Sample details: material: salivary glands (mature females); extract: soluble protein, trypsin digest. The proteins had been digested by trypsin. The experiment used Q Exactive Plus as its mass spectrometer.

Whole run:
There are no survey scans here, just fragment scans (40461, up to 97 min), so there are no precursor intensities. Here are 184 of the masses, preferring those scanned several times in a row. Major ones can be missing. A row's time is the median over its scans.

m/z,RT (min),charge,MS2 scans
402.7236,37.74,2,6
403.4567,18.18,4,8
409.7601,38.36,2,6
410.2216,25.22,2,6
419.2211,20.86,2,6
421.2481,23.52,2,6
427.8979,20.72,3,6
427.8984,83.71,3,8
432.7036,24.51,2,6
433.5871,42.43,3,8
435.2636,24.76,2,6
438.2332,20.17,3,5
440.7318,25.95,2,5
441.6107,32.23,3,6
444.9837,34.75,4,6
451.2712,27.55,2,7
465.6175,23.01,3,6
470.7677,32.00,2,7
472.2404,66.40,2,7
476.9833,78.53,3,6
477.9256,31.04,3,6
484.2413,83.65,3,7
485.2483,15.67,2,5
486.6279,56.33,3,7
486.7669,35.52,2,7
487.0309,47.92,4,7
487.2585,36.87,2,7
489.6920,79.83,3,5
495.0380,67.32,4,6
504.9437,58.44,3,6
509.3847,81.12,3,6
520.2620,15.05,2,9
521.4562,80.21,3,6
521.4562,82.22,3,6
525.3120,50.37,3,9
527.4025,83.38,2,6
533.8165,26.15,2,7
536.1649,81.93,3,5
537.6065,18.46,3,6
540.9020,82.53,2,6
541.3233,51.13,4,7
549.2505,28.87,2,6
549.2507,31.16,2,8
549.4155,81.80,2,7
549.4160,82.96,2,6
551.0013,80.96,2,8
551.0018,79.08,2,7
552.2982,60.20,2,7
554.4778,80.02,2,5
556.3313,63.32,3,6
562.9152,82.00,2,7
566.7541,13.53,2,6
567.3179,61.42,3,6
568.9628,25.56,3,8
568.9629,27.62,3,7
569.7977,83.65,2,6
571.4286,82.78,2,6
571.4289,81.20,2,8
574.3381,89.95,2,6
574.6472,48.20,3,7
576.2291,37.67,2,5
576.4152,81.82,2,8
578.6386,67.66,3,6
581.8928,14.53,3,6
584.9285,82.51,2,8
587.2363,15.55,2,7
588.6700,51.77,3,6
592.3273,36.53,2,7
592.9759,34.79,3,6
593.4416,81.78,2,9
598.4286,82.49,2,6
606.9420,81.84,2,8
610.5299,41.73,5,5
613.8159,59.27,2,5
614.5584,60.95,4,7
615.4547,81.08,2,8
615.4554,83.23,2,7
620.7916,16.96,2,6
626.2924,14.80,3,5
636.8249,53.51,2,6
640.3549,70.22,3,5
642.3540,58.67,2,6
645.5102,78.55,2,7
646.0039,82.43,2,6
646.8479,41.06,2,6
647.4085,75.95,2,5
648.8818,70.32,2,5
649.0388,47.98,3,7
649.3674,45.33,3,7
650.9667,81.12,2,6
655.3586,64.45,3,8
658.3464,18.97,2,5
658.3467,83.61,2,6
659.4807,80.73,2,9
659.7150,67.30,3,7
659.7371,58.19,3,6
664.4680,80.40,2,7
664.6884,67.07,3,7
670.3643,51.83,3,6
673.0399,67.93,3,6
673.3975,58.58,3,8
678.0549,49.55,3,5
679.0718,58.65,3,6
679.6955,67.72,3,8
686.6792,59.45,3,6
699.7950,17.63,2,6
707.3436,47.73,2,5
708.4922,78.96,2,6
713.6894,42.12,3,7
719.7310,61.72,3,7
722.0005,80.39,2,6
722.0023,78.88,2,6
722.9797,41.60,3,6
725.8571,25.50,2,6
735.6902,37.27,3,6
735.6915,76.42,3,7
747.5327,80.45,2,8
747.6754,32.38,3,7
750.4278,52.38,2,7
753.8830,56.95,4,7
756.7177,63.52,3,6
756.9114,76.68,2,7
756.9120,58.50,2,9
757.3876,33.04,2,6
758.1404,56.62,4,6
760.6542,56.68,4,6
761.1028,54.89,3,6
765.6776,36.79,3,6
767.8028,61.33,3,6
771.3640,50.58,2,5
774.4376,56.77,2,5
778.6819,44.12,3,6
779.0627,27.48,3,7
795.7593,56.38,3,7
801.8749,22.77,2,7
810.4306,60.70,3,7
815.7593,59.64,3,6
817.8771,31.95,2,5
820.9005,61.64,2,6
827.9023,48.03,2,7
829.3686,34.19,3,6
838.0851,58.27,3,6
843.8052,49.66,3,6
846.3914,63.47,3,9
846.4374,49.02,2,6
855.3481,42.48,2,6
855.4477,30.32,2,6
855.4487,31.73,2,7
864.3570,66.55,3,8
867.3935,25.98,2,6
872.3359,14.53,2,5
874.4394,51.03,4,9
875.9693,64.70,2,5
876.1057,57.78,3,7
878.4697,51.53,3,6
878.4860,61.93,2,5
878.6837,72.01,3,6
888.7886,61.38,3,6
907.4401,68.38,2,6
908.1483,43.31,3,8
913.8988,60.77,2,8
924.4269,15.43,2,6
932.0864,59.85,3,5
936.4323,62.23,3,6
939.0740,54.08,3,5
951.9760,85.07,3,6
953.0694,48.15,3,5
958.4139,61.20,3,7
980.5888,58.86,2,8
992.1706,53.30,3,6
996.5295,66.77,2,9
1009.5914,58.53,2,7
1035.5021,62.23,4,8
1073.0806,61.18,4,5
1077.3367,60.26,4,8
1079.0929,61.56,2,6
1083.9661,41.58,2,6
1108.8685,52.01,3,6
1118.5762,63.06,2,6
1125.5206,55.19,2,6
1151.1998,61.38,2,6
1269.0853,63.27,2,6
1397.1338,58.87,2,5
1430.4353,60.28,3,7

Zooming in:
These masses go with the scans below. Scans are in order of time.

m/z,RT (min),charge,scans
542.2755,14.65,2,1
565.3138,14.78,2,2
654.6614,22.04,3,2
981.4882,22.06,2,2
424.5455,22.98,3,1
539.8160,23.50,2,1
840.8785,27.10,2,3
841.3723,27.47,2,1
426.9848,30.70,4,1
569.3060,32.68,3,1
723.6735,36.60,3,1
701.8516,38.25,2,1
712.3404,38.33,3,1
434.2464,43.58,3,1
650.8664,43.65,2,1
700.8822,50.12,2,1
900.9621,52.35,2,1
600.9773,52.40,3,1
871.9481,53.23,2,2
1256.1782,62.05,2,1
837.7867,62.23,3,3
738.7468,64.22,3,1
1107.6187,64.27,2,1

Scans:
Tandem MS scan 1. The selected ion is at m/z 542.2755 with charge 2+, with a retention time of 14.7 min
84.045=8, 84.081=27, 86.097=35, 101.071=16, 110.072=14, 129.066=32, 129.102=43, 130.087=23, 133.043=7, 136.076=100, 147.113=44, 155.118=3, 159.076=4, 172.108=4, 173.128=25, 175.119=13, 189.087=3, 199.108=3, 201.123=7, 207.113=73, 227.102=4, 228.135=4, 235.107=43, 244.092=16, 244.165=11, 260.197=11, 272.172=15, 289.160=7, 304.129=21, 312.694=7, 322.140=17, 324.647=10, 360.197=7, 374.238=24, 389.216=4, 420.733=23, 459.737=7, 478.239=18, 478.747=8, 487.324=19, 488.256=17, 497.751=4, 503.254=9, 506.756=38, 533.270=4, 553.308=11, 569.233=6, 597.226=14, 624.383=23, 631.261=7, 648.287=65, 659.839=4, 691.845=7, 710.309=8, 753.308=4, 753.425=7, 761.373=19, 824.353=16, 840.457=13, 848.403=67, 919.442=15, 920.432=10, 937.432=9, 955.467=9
What each peak is: y1 +K at 147.113, y2 +L at 260.197, y3 +N at 374.238, y4 +I at 487.324, y5 +H at 624.383, y5++ at 312.694, y6 +E at 753.425, y7 +S at 840.457, y7++ at 420.733, y9++ +GD at 506.756, b2 +AG at 129.066, b3 +D at 244.092, b6 +SEH at 597.226, b7 +I at 710.309, b8 +N at 824.353, b9 +L at 937.432, y1-H2O at 129.102, y1-NH3 at 130.087, y9-H2O++ at 497.751, a2 at 101.071, a6 at 569.233, p-H2O++ at 533.270, imm E-H2O at 84.045, imm K-NH3 at 84.081, imm L/I at 86.097, imm H at 110.072
Candidates:
1) AGDSEHINLK | firm, 99%
Another precursor seems to contribute: YASIC[Carbamidomethyl]QANR, 2+, precursor 541.76. Ions: y1 at 175.119, b2 at 235.107, y2 at 289.160, b3 at 322.140, y3 at 360.197, y4 at 488.256, y5 at 648.287, y6 at 761.373, y7 at 848.403, y8 at 919.442

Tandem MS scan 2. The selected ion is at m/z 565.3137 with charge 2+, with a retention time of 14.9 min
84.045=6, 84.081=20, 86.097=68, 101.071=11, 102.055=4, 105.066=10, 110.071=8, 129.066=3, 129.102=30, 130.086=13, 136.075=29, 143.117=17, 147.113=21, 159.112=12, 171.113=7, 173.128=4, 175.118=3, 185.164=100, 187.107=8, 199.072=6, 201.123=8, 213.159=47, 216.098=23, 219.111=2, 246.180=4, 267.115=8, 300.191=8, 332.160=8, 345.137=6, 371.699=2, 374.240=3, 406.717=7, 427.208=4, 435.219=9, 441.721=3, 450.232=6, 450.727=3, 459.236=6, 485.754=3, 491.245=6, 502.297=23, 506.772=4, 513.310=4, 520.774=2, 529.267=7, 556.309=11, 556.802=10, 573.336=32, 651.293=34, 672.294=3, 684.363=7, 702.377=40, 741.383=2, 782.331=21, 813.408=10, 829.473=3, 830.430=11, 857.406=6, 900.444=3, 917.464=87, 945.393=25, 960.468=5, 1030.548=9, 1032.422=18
What each peak is: y1 +K at 147.113, y2 +V at 246.180, y3 +Q at 374.240, y5 +GA at 502.297, y6 +A at 573.336, y7 +E at 702.377, y8 +Q at 830.430, y9 +S at 917.464, y9++ at 459.236, y10 +L at 1030.548, b2 +VL at 213.159, b3 +S at 300.191, y1-H2O at 129.102, y1-NH3 at 130.086, y7-H2O at 684.363, y8-NH3 at 813.408, y8-H2O++ at 406.717, y9-NH3 at 900.444, y9-H2O++ at 450.232, y9-NH3++ at 450.727, y10-H2O++ at 506.772, a2 at 185.164, p-H2O++ at 556.309, p-NH3++ at 556.802, int(AG) at 129.066, int(LS-CO) at 173.128, int(LS) at 201.123, int(SQ) at 216.098, int(SQE) at 345.137, imm E-H2O at 84.045, imm K-NH3 at 84.081, imm L/I at 86.097, imm Q at 101.071, imm E at 102.055
Candidates:
1) VLSQEAGAQVK | firm, 99%

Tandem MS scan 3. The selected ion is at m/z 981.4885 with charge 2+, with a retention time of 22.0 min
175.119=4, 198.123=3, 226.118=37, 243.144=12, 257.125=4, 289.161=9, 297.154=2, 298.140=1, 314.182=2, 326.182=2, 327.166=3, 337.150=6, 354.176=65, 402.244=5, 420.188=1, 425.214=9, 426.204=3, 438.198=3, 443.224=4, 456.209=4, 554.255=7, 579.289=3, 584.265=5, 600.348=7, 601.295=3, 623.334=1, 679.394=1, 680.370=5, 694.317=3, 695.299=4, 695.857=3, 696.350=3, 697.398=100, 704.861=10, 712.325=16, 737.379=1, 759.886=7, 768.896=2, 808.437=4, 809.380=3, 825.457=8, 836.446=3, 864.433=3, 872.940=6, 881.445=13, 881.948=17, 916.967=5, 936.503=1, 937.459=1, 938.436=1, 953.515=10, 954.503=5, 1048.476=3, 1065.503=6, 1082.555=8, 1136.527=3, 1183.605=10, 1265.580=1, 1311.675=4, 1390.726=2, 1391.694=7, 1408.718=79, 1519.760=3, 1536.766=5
What each peak is: y1 +R at 175.119, y2 +N at 289.161, y3 +L at 402.244, y5 +PT at 600.348, y6 +P at 697.398, y7 +Q at 825.457, y8 +Q at 953.515, y9 +E at 1082.555, y10 +T at 1183.605, y11 +Q at 1311.675, y12 +P at 1408.718, y12++ at 704.861, y13 +Q at 1536.766, y13++ at 768.896, y15++ +PQ at 881.445, y16++ +A at 916.967, b3 +[Acetyl]-SAP at 298.140, b4 +Q at 426.204, b5 +Q at 554.255, b11 at 1265.580, y6-H2O at 679.394, y6-NH3 at 680.370, y7-NH3 at 808.437, y8-NH3 at 936.503, y12-H2O at 1390.726, y12-NH3 at 1391.694, y12-H2O++ at 695.857, y12-NH3++ at 696.350, y13-NH3 at 1519.760, y13-H2O++ at 759.886, y15-NH3++ at 872.940, int(PQ-CO) at 198.123, int(PQ) at 226.118, int(QQ) at 257.125, int(APQ) at 297.154, int(PQT) at 327.166, int(PQQ) at 354.176, int(APQQ) at 425.214, int(PQTE) at 456.209, int(PQQPQ) at 579.289, int(PQTEQ) at 584.265, int(PQTEQQ) at 712.325, y15++ 13C at 881.948
Candidates:
1) [Acetyl]-SAPQQPQTEQQPPTLNR | firm, 99%

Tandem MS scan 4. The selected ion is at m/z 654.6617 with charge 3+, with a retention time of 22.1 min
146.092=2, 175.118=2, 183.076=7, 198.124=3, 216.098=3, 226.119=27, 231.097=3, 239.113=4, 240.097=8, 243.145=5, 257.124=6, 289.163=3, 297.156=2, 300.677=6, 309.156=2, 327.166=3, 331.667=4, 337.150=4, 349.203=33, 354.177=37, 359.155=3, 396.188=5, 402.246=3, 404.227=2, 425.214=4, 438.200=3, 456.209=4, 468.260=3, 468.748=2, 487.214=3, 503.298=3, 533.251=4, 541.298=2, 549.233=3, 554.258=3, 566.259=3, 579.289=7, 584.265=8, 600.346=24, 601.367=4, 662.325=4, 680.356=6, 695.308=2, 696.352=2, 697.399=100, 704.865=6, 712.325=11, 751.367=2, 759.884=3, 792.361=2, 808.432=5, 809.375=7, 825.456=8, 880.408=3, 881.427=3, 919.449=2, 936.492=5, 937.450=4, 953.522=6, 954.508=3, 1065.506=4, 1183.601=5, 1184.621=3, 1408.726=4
The same neutral mass as scan 3, at another charge and at about the same time. Shared peaks include scan 3's y3, y5, y6, y7, y8, y10, y12 and y12++.
What each peak is: y1 +R at 175.118, y2 +N at 289.163, y3 +L at 402.246, y4 +T at 503.298, y5 +P at 600.346, y5++ at 300.677, y6 +P at 697.399, y6++ at 349.203, y7 +Q at 825.456, y8 +Q at 953.522, y10 +TE at 1183.601, y12 +PQ at 1408.726, y12++ at 704.865, b5 at 554.258, b8 +PQT at 880.408, y4-H2O++ at 243.145, y7-NH3 at 808.432, y7-H2O++ at 404.227, y8-NH3 at 936.492, y8-H2O++ at 468.260, y8-NH3++ at 468.748, y12-NH3++ at 696.352, y13-H2O++ at 759.884, b2-H2O at 183.076, int(PQ-CO) at 198.124, int(PQ) at 226.119, int(TE) at 231.097, int(QQ) at 257.124, int(APQ) at 297.156, int(PQT-H2O) at 309.156, int(PQT) at 327.166, int(PQQ) at 354.177, int(QTE) at 359.155, int(APQQ) at 425.214, int(PQTE) at 456.209, int(QTEQ) at 487.214, int(PQQPQ) at 579.289, int(PQTEQ) at 584.265, int(PQTEQQ) at 712.325
Candidates:
1) [Acetyl]-SAPQQPQTEQQPPTLNR | firm, 99%

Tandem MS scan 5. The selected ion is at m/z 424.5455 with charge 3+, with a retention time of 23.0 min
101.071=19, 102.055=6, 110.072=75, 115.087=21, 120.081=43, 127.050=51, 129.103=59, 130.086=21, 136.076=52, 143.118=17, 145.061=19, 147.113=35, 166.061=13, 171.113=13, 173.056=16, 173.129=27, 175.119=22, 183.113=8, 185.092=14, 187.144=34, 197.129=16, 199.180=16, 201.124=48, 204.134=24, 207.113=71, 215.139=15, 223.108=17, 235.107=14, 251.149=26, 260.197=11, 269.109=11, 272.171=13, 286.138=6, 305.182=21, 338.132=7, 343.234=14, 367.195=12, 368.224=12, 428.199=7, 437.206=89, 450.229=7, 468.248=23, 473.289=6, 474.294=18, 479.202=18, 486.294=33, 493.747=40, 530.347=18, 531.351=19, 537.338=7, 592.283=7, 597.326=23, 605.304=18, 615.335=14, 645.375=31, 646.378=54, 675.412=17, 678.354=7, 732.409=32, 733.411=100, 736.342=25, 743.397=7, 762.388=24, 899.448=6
What each peak is: y1 +K at 147.113, y2 +G at 204.134, y3 +T at 305.182, y4 +Y at 468.248, y5 +H at 605.304, y6 +M at 736.342, y7++ +H at 437.206, y8++ +L at 493.747, y9+++ +L at 367.195, b2 +GD at 173.056, b3 +L at 286.138, y1-H2O at 129.103, y1-NH3 at 130.086, y7-H2O++ at 428.199, a2 at 145.061, imm H at 110.072, imm Y at 136.076
Candidates:
1) GDLLHMHYTGK | firm, 99%

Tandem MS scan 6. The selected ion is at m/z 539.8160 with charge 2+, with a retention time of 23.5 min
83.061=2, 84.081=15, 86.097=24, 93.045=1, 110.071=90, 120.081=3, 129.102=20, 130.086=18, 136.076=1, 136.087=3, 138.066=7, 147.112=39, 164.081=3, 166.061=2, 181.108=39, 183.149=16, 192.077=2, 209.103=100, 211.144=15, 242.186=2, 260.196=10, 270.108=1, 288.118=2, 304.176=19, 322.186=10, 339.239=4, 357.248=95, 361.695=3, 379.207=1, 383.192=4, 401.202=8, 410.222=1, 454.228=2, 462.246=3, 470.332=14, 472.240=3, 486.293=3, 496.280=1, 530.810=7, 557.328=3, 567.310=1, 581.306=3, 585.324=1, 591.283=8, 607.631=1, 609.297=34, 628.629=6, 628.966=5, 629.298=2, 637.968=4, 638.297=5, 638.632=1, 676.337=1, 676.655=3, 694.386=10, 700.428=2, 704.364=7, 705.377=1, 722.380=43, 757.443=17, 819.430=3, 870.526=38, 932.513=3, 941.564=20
What each peak is: y1 +K at 147.112, y2 +L at 260.196, y3 +P at 357.248, y4 +I at 470.332, y6 +TE at 700.428, y7 +G at 757.443, y8 +L at 870.526, y9 +A at 941.564, b2 +HA at 209.103, b3 +L at 322.186, b4 +G at 379.207, b6 +TE at 609.297, b7 +I at 722.380, b7++ at 361.695, b8 +P at 819.430, b8++ at 410.222, b9 +L at 932.513, y1-H2O at 129.102, y1-NH3 at 130.086, y2-H2O at 242.186, y3-H2O at 339.239, b3-H2O at 304.176, b5-H2O at 462.246, b6-H2O at 591.283, b7-H2O at 704.364, a2 at 181.108, a6 at 581.306, a7 at 694.386, p-H2O++ at 530.810, int(IP-CO) at 183.149, int(IP) at 211.144, int(GTE-H2O) at 270.108, int(GTE) at 288.118, int(LGTE) at 401.202, imm K-NH3 at 84.081, imm L/I at 86.097, imm H at 110.071
Candidates:
1) HALGTEIPLK | firm, 99%

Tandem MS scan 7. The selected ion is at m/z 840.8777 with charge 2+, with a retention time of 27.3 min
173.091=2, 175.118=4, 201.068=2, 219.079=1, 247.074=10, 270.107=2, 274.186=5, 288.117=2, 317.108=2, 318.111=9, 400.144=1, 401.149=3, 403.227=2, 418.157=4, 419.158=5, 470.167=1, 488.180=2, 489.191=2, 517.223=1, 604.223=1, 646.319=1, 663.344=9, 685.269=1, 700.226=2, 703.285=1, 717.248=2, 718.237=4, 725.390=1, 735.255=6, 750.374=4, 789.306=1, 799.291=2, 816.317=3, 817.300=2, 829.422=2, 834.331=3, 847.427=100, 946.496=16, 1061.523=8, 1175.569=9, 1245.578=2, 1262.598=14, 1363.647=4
What each peak is: y1 +R at 175.118, y2 +V at 274.186, y3 +E at 403.227, y5 +PY at 663.344, y6 +S at 750.374, y7 +P at 847.427, y8 +V at 946.496, y9 +D at 1061.523, y10 +N at 1175.569, y11 +S at 1262.598, y12 +T at 1363.647, b2 +MD at 247.074, b3 +A at 318.111, b4 +T at 419.158, b7 +SND at 735.255, b8 +V at 834.331, y5-NH3 at 646.319, y7-H2O at 829.422, y11-NH3 at 1245.578, b4-H2O at 401.149, b5-H2O at 488.180, b7-H2O at 717.248, b7-NH3 at 718.237, b8-H2O at 816.317, b8-NH3 at 817.300, a2 at 219.079, int(AT) at 173.091, int(DAT-H2O) at 270.107, int(DAT) at 288.117, int(SND) at 317.108, int(TSND) at 418.157
Candidates:
1) MDATSNDVPSPYEVR | firm, 99%

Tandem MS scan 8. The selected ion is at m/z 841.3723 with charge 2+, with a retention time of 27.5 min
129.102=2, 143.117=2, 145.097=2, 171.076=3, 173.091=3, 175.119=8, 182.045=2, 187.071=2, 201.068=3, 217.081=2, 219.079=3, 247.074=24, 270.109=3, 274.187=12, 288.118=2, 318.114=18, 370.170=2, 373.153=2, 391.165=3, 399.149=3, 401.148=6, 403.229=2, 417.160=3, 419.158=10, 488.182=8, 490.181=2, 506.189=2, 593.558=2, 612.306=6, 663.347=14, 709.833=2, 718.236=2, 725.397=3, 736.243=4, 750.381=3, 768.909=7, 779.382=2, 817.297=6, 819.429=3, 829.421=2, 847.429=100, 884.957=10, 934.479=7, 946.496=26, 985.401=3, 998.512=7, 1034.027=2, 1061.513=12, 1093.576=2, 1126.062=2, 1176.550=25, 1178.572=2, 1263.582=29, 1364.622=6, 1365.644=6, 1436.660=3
Against scan 7, the neutral mass is about 0.99 Da heavier. Shared peaks include scan 7's b4, y1, y2, y3, y5, y6, y7 and y8. Shifted by that mass: that scan's b7 to 736.243, y10 to 1176.550, y11 to 1263.582, y12 to 1364.622.
What each peak is: y1 +R at 175.119, y2 +V at 274.187, y3 +E at 403.229, y5 +PY at 663.347, y6 +S at 750.381, y7 +P at 847.429, y8 +V at 946.496, y10 +N[Deamidated]D at 1176.550, y11 +S at 1263.582, y12 +T at 1364.622, b2 +MD at 247.074, b3 +A at 318.114, b4 +T at 419.158, b5 +S at 506.189, b7 +N[Deamidated]D at 736.243, y7-H2O at 829.421, b4-H2O at 401.148, b5-H2O at 488.182, b7-H2O at 718.236, b8-H2O at 817.297, a2 at 219.079, a4 at 391.165, int(AT-CO) at 145.097, int(AT) at 173.091, int(DA) at 187.071, int(DAT-H2O) at 270.109, int(DAT) at 288.118, int(SN[Deamidated]DV) at 417.160
Candidates:
1) MDATSN[Deamidated]DVPSPYEVR | firm, 99%

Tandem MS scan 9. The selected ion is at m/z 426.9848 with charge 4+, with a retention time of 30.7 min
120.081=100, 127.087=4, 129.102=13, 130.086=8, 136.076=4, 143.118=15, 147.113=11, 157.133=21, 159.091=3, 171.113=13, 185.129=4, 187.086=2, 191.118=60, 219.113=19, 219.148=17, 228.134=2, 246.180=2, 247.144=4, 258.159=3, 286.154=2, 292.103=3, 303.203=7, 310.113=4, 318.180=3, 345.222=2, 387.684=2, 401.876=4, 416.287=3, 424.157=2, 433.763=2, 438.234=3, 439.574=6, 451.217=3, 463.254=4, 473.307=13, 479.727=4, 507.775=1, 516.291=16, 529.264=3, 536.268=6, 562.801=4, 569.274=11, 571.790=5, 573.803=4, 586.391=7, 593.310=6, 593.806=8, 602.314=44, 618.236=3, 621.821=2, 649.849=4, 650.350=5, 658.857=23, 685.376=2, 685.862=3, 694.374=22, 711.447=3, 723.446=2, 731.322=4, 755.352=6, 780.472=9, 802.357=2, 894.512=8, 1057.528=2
What each peak is: y1 +K at 147.113, y2 +V at 246.180, y3 +G at 303.203, y4 +L at 416.287, y5 +G at 473.307, y6 +I at 586.391, y7 +H at 723.446, y8 +G at 780.472, y9 +N at 894.512, y10++ +H at 516.291, y11++ +D at 573.803, y12++ +G at 602.314, y12+++ at 401.876, y13++ +I at 658.857, y13+++ at 439.574, y14++ +A at 694.374, y14+++ at 463.254, b2 +AF at 219.113, b3 +V at 318.180, y1-H2O at 129.102, y1-NH3 at 130.086, y10-NH3++ at 507.775, y12-H2O++ at 593.310, y12-NH3++ at 593.806, y13-H2O++ at 649.849, y14-H2O++ at 685.376, y14-NH3++ at 685.862, a2 at 191.118, int(VA-CO) at 143.118, int(AI-CO) at 157.133, int(VA) at 171.113, int(AI) at 185.129, int(FV-CO) at 219.148, int(GLG) at 228.134, int(FV) at 247.144, int(GDH) at 310.113, int(GDHN) at 424.157, imm F at 120.081, y13-H2O++ 13C at 650.350
Candidates:
1) AFVAIGDHNGHIGLGVK | firm, 99%

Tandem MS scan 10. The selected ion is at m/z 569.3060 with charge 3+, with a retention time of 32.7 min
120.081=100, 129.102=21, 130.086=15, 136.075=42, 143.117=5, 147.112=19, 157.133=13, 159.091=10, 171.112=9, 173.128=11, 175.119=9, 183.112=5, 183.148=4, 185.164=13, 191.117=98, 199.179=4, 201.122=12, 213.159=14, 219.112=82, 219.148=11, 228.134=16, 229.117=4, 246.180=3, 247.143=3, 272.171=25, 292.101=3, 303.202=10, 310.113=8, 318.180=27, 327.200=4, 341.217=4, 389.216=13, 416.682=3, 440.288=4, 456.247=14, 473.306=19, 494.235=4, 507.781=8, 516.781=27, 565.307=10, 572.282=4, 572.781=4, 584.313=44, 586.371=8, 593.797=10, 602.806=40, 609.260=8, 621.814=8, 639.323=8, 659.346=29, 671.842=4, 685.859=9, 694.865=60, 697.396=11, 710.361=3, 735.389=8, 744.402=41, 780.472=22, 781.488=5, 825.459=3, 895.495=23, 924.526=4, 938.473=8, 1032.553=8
Relative to scan 9, this peptide measures about 0.99 Da heavier. Shared peaks include scan 9's b2, b3, y1, y2, y3, y5 and y8. Shifted by that mass, divided by the ion's charge: that scan's y9 to 895.495, y10++ to 516.781, y12++ to 602.806, y13++ to 659.346, y14++ to 694.865.
What each peak is: y1 +K at 147.112, y2 +V at 246.180, y3 +G at 303.202, y5 +GL at 473.306, y8 +GHI at 780.472, y9 +N[Deamidated] at 895.495, y10 +H at 1032.553, y10++ at 516.781, y12++ +GD at 602.806, y13++ +I at 659.346, y14++ +A at 694.865, y15++ +V at 744.402, b2 +AF at 219.112, b3 +V at 318.180, b4 +A at 389.216, y1-H2O at 129.102, y1-NH3 at 130.086, y12-H2O++ at 593.797, y14-H2O++ at 685.859, y15-H2O++ at 735.389, a2 at 191.117, int(VA-CO) at 143.117, int(VA) at 171.112, int(FV-CO) at 219.148, int(GLG) at 228.134, int(FV) at 247.143, int(GDH) at 310.113, int(GLGV) at 327.200, int(VAIG) at 341.217, imm F at 120.081
Candidates:
1) AFVAIGDHN[Deamidated]GHIGLGVK | firm, 99%

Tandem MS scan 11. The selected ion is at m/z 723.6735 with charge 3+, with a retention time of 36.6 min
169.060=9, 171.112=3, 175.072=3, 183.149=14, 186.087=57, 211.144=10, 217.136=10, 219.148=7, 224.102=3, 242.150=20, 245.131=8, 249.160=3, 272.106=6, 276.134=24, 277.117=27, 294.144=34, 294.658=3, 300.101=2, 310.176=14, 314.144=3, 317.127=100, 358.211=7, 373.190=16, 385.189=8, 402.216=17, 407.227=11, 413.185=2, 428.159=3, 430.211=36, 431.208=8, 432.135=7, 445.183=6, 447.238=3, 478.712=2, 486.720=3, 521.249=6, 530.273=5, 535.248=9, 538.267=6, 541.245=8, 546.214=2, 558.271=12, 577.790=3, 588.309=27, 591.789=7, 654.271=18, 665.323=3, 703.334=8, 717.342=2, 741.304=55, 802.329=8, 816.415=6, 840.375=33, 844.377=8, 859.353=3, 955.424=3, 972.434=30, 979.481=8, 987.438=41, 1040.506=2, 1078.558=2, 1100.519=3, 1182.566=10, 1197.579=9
What each peak is: y2 +YK at 310.176, y6 at 654.271, y7 +S at 741.304, y8 +V at 840.375, y9 +F at 987.438, y10 +L at 1100.519, y11 +P at 1197.579, b2 +GI at 171.112, b7 at 844.377, b8 +Q at 972.434, b8++ at 486.720, b9++ +P at 535.248, b10 +L at 1182.566, b10++ at 591.789, b11++ +F at 665.323, int(PLF) at 358.211, int(C[Carbamidomethyl]FHT) at 546.214
Candidates:
1) GIC[Carbamidomethyl]FHTQQPLFVSGGDDYK | firm, 99%

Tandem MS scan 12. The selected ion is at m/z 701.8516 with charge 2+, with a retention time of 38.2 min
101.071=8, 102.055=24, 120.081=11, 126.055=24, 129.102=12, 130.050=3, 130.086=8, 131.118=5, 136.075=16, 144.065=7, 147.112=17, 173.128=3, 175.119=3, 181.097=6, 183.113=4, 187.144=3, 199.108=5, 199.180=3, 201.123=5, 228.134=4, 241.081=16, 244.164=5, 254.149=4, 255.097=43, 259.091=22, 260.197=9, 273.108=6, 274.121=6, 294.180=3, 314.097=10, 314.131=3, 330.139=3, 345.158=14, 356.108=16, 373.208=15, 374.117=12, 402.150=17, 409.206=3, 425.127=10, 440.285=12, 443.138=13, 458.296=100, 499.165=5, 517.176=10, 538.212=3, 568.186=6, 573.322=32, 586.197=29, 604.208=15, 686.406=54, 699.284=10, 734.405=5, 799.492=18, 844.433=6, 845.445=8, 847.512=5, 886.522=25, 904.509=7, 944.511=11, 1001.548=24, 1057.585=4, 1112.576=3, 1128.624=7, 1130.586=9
What each peak is: y1 +K at 147.112, y2 +I at 260.197, y4 +PT at 458.296, y5 +D at 573.322, y6 +L at 686.406, y7 +I at 799.492, y8 +S at 886.522, y9 +D at 1001.548, y10 +E at 1130.586, b1 +[Acetyl]-T at 144.065, b2 +E at 273.108, b3 +E at 402.150, b4 +D at 517.176, b5 +S at 604.208, y1-H2O at 129.102, y1-NH3 at 130.086, y4-H2O at 440.285, y10-H2O at 1112.576, b2-H2O at 255.097, b4-H2O at 499.165, b5-H2O at 586.197, b6-H2O at 699.284, int(SI-CO) at 173.128, int(PT-H2O) at 181.097, int(SI-H2O) at 183.113, int(PT) at 199.108, int(SI) at 201.123, int(EE-H2O) at 241.081, int(EE) at 259.091, int(DPT) at 314.131, int(EED-H2O) at 356.108, int(EED) at 374.117, imm E at 102.055
Candidates:
1) [Acetyl]-TEEDSILDPTIK | firm, 99%

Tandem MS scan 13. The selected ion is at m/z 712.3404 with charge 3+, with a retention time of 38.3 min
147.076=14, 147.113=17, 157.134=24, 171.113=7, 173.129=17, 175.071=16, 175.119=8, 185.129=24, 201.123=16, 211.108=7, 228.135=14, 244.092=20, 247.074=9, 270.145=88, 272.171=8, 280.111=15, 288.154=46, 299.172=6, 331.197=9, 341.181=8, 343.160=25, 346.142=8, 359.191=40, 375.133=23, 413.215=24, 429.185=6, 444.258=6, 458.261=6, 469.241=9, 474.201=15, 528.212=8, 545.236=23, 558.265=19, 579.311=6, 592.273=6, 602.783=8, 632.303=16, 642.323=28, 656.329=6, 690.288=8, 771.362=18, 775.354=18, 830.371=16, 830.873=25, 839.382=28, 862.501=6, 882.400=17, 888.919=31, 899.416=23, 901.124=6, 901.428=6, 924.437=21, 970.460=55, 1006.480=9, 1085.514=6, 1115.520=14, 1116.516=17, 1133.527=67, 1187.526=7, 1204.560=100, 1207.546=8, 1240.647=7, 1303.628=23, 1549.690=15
What each peak is: y1 +K at 147.113, y3 +HE at 413.215, y5 +TQ at 642.323, y6 +E at 771.362, y7 +Q at 899.416, y8 +A at 970.460, y9 +Y at 1133.527, y10 +A at 1204.560, y10++ at 602.783, y11 +V at 1303.628, y13 +DM at 1549.690, y13++ at 775.354, y14++ +Q at 839.382, y15++ +V at 888.919, y16++ +A at 924.437, b2 +SS at 175.071, b3 +L at 288.154, b4 +A at 359.191, b5 +V at 458.261, y7-NH3 at 882.400, y9-H2O at 1115.520, y9-H2O++ at 558.265, y10-NH3 at 1187.526, y14-H2O++ at 830.371, y14-NH3++ at 830.873, b3-H2O at 270.145, b4-H2O at 341.181, a2 at 147.076, a4 at 331.197, int(LA-CO) at 157.134, int(AV) at 171.113, int(SL-CO) at 173.129, int(LA) at 185.129, int(SL) at 201.123, int(VQ) at 228.135, int(QD) at 244.092, int(DM) at 247.074, int(AVQ) at 299.172, int(VQD) at 343.160, int(DMV) at 346.142, int(QDM) at 375.133, int(VQDM) at 474.201, y9-H2O 13C at 1116.516
Candidates:
1) SSLAVQDMVAYAQETQHEK | firm, 99%

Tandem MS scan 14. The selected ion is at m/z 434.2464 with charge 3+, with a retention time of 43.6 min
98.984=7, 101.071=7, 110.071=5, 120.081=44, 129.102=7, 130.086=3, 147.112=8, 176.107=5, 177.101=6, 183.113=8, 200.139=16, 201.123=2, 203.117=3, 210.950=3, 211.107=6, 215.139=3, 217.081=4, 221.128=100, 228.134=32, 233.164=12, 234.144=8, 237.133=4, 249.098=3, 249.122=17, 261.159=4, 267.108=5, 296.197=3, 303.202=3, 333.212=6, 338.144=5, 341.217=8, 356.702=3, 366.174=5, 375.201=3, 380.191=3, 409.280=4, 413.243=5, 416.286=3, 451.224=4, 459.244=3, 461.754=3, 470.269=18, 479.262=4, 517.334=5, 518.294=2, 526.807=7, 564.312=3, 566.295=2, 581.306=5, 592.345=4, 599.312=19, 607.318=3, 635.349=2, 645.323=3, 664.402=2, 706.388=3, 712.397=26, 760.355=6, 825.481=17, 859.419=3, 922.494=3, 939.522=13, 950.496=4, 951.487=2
What each peak is: y1 +K at 147.112, y2 +S at 234.144, y3 +V at 333.212, y4 +H at 470.269, y5 +E at 599.312, y6 +L at 712.397, y6++ at 356.702, y7 +L at 825.481, y7++ at 413.243, y8 +N at 939.522, y9++ +L at 526.807, b2 +TF at 249.122, y1-H2O at 129.102, y1-NH3 at 130.086, y5-H2O at 581.306, y8-NH3 at 922.494, y8-NH3++ at 461.754, y9-NH3++ at 518.294, b8-NH3 at 951.487, a2 at 221.128, int(LN-CO) at 200.139, int(LN) at 228.134, int(FL-CO) at 233.164, int(HV) at 237.133, int(FL) at 261.159, int(LNL) at 341.217, int(EHV) at 366.174, int(FLN) at 375.201, int(LEH) at 380.191, int(LEHV) at 479.262, imm H at 110.071, imm F at 120.081
Candidates:
1) TFLNLLEHVSK | firm, 99%
Another precursor seems to contribute: EHALLAFTLGVK, 3+, precursor 433.59. Ions: b2 at 267.108, y3 at 303.202, b3 at 338.144, y4 at 416.286, y5 at 517.334, b5 at 564.312, b6 at 635.349, y6 at 664.402

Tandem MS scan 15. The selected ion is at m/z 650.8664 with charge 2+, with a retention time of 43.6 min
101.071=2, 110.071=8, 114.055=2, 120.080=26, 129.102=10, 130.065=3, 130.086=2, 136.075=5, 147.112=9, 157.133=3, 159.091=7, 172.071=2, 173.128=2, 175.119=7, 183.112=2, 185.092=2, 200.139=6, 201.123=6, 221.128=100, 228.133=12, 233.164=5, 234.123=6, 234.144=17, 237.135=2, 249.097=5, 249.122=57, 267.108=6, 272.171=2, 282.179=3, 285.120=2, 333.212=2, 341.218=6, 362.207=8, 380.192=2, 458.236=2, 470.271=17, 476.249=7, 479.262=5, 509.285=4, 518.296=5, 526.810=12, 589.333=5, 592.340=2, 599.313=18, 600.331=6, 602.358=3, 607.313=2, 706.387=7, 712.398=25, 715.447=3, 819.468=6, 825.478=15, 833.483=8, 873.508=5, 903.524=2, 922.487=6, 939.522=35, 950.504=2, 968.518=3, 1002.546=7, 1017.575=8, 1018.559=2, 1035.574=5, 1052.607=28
The same neutral mass as scan 14, at another charge and at about the same time. Recurring here: scan 14's y2, y3, y4, y5, y6, y7, y8 and y9++.
What each peak is: y1 +K at 147.112, y2 +S at 234.144, y3 +V at 333.212, y4 +H at 470.271, y5 +E at 599.313, y6 +L at 712.398, y7 +L at 825.478, y8 +N at 939.522, y9 +L at 1052.607, y9++ at 526.810, b2 +TF at 249.122, b3 +L at 362.207, b4 +N at 476.249, b5 +L at 589.333, b8 +LEH at 968.518, y1-H2O at 129.102, y1-NH3 at 130.086, y9-NH3 at 1035.574, y9-NH3++ at 518.296, b4-H2O at 458.236, b8-H2O at 950.504, a2 at 221.128, int(LN-CO) at 200.139, int(LN) at 228.133, int(HV) at 237.135, int(EH-H2O) at 249.097, int(EH) at 267.108, int(LNL) at 341.218, int(LEH) at 380.192, int(LEHV) at 479.262, imm H at 110.071, imm F at 120.080
Candidates:
1) TFLNLLEHVSK | firm, 99%

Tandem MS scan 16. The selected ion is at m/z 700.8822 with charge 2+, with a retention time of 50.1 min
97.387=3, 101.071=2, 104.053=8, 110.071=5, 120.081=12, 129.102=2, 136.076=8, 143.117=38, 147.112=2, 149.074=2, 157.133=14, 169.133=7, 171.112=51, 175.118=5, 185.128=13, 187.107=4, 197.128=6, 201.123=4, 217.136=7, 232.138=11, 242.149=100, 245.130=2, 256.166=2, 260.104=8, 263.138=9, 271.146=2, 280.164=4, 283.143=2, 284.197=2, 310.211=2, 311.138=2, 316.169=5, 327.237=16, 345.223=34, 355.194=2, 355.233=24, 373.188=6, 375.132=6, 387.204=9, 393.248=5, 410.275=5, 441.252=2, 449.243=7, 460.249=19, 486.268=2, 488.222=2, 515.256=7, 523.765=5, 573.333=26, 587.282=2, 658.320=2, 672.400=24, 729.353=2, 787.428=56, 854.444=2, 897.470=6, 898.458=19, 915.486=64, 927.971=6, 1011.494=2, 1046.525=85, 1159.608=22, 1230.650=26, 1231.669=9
What each peak is: y1 +R at 175.118, y2 +G at 232.138, y3 +L at 345.223, y4 +D at 460.249, y5 +I at 573.333, y6 +V at 672.400, y7 +D at 787.428, y8 +Q at 915.486, y9 +M at 1046.525, y9++ at 523.765, y10 +L at 1159.608, y11 +A at 1230.650, b2 +AV at 171.112, b3 +A at 242.149, b4 +L at 355.233, b5 +M at 486.268, b7 +QD at 729.353, y8-H2O at 897.470, y8-NH3 at 898.458, y8-H2O++ at 449.243, y9-NH3++ at 515.256, a2 at 143.117, a4 at 327.237, int(AL-CO) at 157.133, int(AL) at 185.128, int(LM-CO) at 217.136, int(LM) at 245.130, int(MQ) at 260.104, int(VAL) at 284.197, int(ALM) at 316.169, int(LMQ) at 373.188, int(MQD) at 375.132, imm Q at 101.071, imm M at 104.053
Candidates:
1) AVALMQDVIDLGR | firm, 99%

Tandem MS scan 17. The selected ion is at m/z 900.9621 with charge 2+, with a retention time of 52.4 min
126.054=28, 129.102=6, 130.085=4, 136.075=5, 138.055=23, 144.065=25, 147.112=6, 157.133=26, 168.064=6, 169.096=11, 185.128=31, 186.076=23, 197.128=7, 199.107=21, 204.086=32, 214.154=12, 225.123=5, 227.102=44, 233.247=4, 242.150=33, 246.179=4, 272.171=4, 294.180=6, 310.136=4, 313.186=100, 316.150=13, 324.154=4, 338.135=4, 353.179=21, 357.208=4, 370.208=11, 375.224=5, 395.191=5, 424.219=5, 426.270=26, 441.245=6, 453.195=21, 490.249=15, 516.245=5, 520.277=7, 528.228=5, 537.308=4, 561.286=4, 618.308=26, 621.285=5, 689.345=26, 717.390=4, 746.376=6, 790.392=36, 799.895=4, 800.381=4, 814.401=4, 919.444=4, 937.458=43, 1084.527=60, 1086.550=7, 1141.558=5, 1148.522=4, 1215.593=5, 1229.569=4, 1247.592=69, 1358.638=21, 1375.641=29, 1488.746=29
What each peak is: y1 +K at 147.112, y2 +V at 246.179, y3 +E at 375.224, y4 +D at 490.249, y5 +A at 561.286, y6 +G at 618.308, y7 +A at 689.345, y8 +T at 790.392, y9 +F at 937.458, y10 +F at 1084.527, y11 +Y at 1247.592, y12 +Q at 1375.641, b2 +AL at 185.128, b3 +Q at 313.186, b4 +L at 426.270, b6 +QY at 717.390, y1-H2O at 129.102, y1-NH3 at 130.085, y3-H2O at 357.208, y9-H2O at 919.444, y11-H2O at 1229.569, y14-H2O++ at 799.895, y14-NH3++ at 800.381, a2 at 157.133, int(LQ-CO) at 214.154, int(LQ) at 242.150, int(QLQ) at 370.208, imm Y at 136.075
Candidates:
1) ALQLQYFFTAGADEVK | firm, 99%

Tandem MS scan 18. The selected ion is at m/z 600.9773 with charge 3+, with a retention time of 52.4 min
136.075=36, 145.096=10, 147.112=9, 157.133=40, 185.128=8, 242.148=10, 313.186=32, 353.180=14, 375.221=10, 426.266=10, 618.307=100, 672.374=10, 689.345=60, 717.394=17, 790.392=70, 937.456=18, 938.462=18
Same neutral mass as scan 17, in a different charge state and at about the same time. The peaks in common include that scan's b4, b6, y1, y3, y6, y7, y8 and y9.
What each peak is: y1 +K at 147.112, y3 +EV at 375.221, y6 +GAD at 618.307, y7 +A at 689.345, y8 +T at 790.392, y9 +F at 937.456, b2 +AL at 185.128, b3 +Q at 313.186, b4 +L at 426.266, b6 +QY at 717.394, a2 at 157.133, int(LQ) at 242.148, imm Y at 136.075, y9 13C at 938.462
Candidates:
1) ALQLQYFFTAGADEVK | firm, 99%

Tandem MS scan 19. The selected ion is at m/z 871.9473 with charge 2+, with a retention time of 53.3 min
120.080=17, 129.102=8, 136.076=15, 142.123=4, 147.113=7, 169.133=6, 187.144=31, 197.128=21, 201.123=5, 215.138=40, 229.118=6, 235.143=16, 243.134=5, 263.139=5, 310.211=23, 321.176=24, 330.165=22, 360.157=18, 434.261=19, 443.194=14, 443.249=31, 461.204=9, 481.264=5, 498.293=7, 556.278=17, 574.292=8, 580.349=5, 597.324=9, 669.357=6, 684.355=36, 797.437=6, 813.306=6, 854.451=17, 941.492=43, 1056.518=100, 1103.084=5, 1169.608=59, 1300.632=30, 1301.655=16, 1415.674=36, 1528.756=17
What each peak is: y1 +K at 147.113, y3 +SS at 321.176, y4 +L at 434.261, y5 +Y at 597.324, y6 +S at 684.355, y7 +I at 797.437, y8 +G at 854.451, y9 +S at 941.492, y10 +D at 1056.518, y11 +I at 1169.608, y12 +M at 1300.632, y13 +D at 1415.674, y14 +L at 1528.756, b2 +LT at 215.138, b4 +LD at 443.249, b5 +M at 574.292, y1-H2O at 129.102, b2-H2O at 197.128, b3-H2O at 310.211, b5-H2O at 556.278, b6-H2O at 669.357, a2 at 187.144, int(IS) at 201.123, int(LD) at 229.118, int(TLD) at 330.165, int(LDM) at 360.157, int(TLDM) at 461.204, imm Y at 136.076
Candidates:
1) LTLDMIDSGISYLSSK | firm, 99%

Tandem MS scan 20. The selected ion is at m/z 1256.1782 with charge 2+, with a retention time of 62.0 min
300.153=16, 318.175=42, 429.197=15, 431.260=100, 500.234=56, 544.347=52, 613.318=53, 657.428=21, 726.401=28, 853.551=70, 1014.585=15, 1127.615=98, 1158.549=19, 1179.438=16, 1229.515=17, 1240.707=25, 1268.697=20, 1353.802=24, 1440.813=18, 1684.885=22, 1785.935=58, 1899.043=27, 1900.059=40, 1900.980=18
What each peak is: y3 +GNK at 318.175, y4 +L at 431.260, y5 +I at 544.347, y6 +L at 657.428, y8 +PV at 853.551, y10 +NC[Carbamidomethyl] at 1127.615, y11 +I at 1240.707, y12 +L at 1353.802, y13 +S at 1440.813, y15 +DE at 1684.885, y16 +T at 1785.935, y17 +L at 1899.043, b4 at 429.197, b5 +A at 500.234, b6 +L at 613.318, b7 +L at 726.401, b11 at 1158.549, int(LDA) at 300.153, y17 13C at 1900.059
Candidates:
1) AELDALLTDESLINC[Carbamidomethyl]PVLILGNK | firm, 99%

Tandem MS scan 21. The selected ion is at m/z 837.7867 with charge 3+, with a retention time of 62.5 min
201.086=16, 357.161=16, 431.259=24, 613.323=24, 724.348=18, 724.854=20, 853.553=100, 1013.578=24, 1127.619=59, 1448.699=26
The same neutral mass as scan 20, at another charge and at about the same time. Shared peaks include scan 20's b6, y4, y8 and y10.
What each peak is: y4 at 431.259, y8 at 853.553, y9 +C[Carbamidomethyl] at 1013.578, y10 +N at 1127.619, b2 +AE at 201.086, b6 at 613.323, int(C[Carbamidomethyl]PV) at 357.161
Candidates:
1) AELDALLTDESLINC[Carbamidomethyl]PVLILGNK | good, 90%

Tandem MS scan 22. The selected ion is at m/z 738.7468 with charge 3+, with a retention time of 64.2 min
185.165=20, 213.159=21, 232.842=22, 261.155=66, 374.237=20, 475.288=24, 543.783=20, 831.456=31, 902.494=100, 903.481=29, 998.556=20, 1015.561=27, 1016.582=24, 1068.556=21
What each peak is: y2 +NK at 261.155, y3 +I at 374.237, y4 +T at 475.288, y7 +ENL at 831.456, y8 +A at 902.494, b2 +VL at 213.159, y9-NH3 at 998.556, b11-H2O at 1068.556, a2 at 185.165
Candidates:
1) VLTGDLDTSLALLAENLTINK | good, 90%

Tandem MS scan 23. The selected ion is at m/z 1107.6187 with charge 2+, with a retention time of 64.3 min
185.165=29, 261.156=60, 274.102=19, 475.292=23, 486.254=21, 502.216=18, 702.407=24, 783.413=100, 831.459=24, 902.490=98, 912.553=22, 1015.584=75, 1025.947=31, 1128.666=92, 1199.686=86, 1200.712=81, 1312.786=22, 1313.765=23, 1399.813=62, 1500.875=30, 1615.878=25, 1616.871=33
The same neutral mass as scan 22, at another charge and at about the same time. Recurring here: that scan's y2, y4, y7 and y8.
What each peak is: y2 +NK at 261.156, y4 +TI at 475.292, y6 +NL at 702.407, y7 +E at 831.459, y8 +A at 902.490, y9 +L at 1015.584, y10 +L at 1128.666, y11 +A at 1199.686, y12 +L at 1312.786, y13 +S at 1399.813, y14 +T at 1500.875, y15 +D at 1615.878, b5 at 486.254, a2 at 185.165, int(TGD) at 274.102, y15 13C at 1616.871
Candidates:
1) VLTGDLDTSLALLAENLTINK | firm, 99%

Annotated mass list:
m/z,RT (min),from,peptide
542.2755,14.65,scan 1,AGDSEHINLK
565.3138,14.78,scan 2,VLSQEAGAQVK
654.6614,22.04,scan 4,[Acetyl]-SAPQQPQTEQQPPTLNR
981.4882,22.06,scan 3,[Acetyl]-SAPQQPQTEQQPPTLNR
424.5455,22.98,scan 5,GDLLHMHYTGK
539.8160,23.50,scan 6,HALGTEIPLK
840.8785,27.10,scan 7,MDATSNDVPSPYEVR
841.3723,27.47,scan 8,MDATSN[Deamidated]DVPSPYEVR
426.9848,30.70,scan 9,AFVAIGDHNGHIGLGVK
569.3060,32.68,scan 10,AFVAIGDHN[Deamidated]GHIGLGVK
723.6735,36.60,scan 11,GIC[Carbamidomethyl]FHTQQPLFVSGGDDYK
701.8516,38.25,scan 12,[Acetyl]-TEEDSILDPTIK
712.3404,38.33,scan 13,SSLAVQDMVAYAQETQHEK
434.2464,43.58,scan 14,TFLNLLEHVSK
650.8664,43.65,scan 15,TFLNLLEHVSK
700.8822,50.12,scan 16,AVALMQDVIDLGR
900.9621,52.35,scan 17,ALQLQYFFTAGADEVK
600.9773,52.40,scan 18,ALQLQYFFTAGADEVK
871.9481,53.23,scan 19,LTLDMIDSGISYLSSK
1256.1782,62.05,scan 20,AELDALLTDESLINC[Carbamidomethyl]PVLILGNK
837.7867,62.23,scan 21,AELDALLTDESLINC[Carbamidomethyl]PVLILGNK
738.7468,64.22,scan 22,VLTGDLDTSLALLAENLTINK
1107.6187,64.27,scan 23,VLTGDLDTSLALLAENLTINK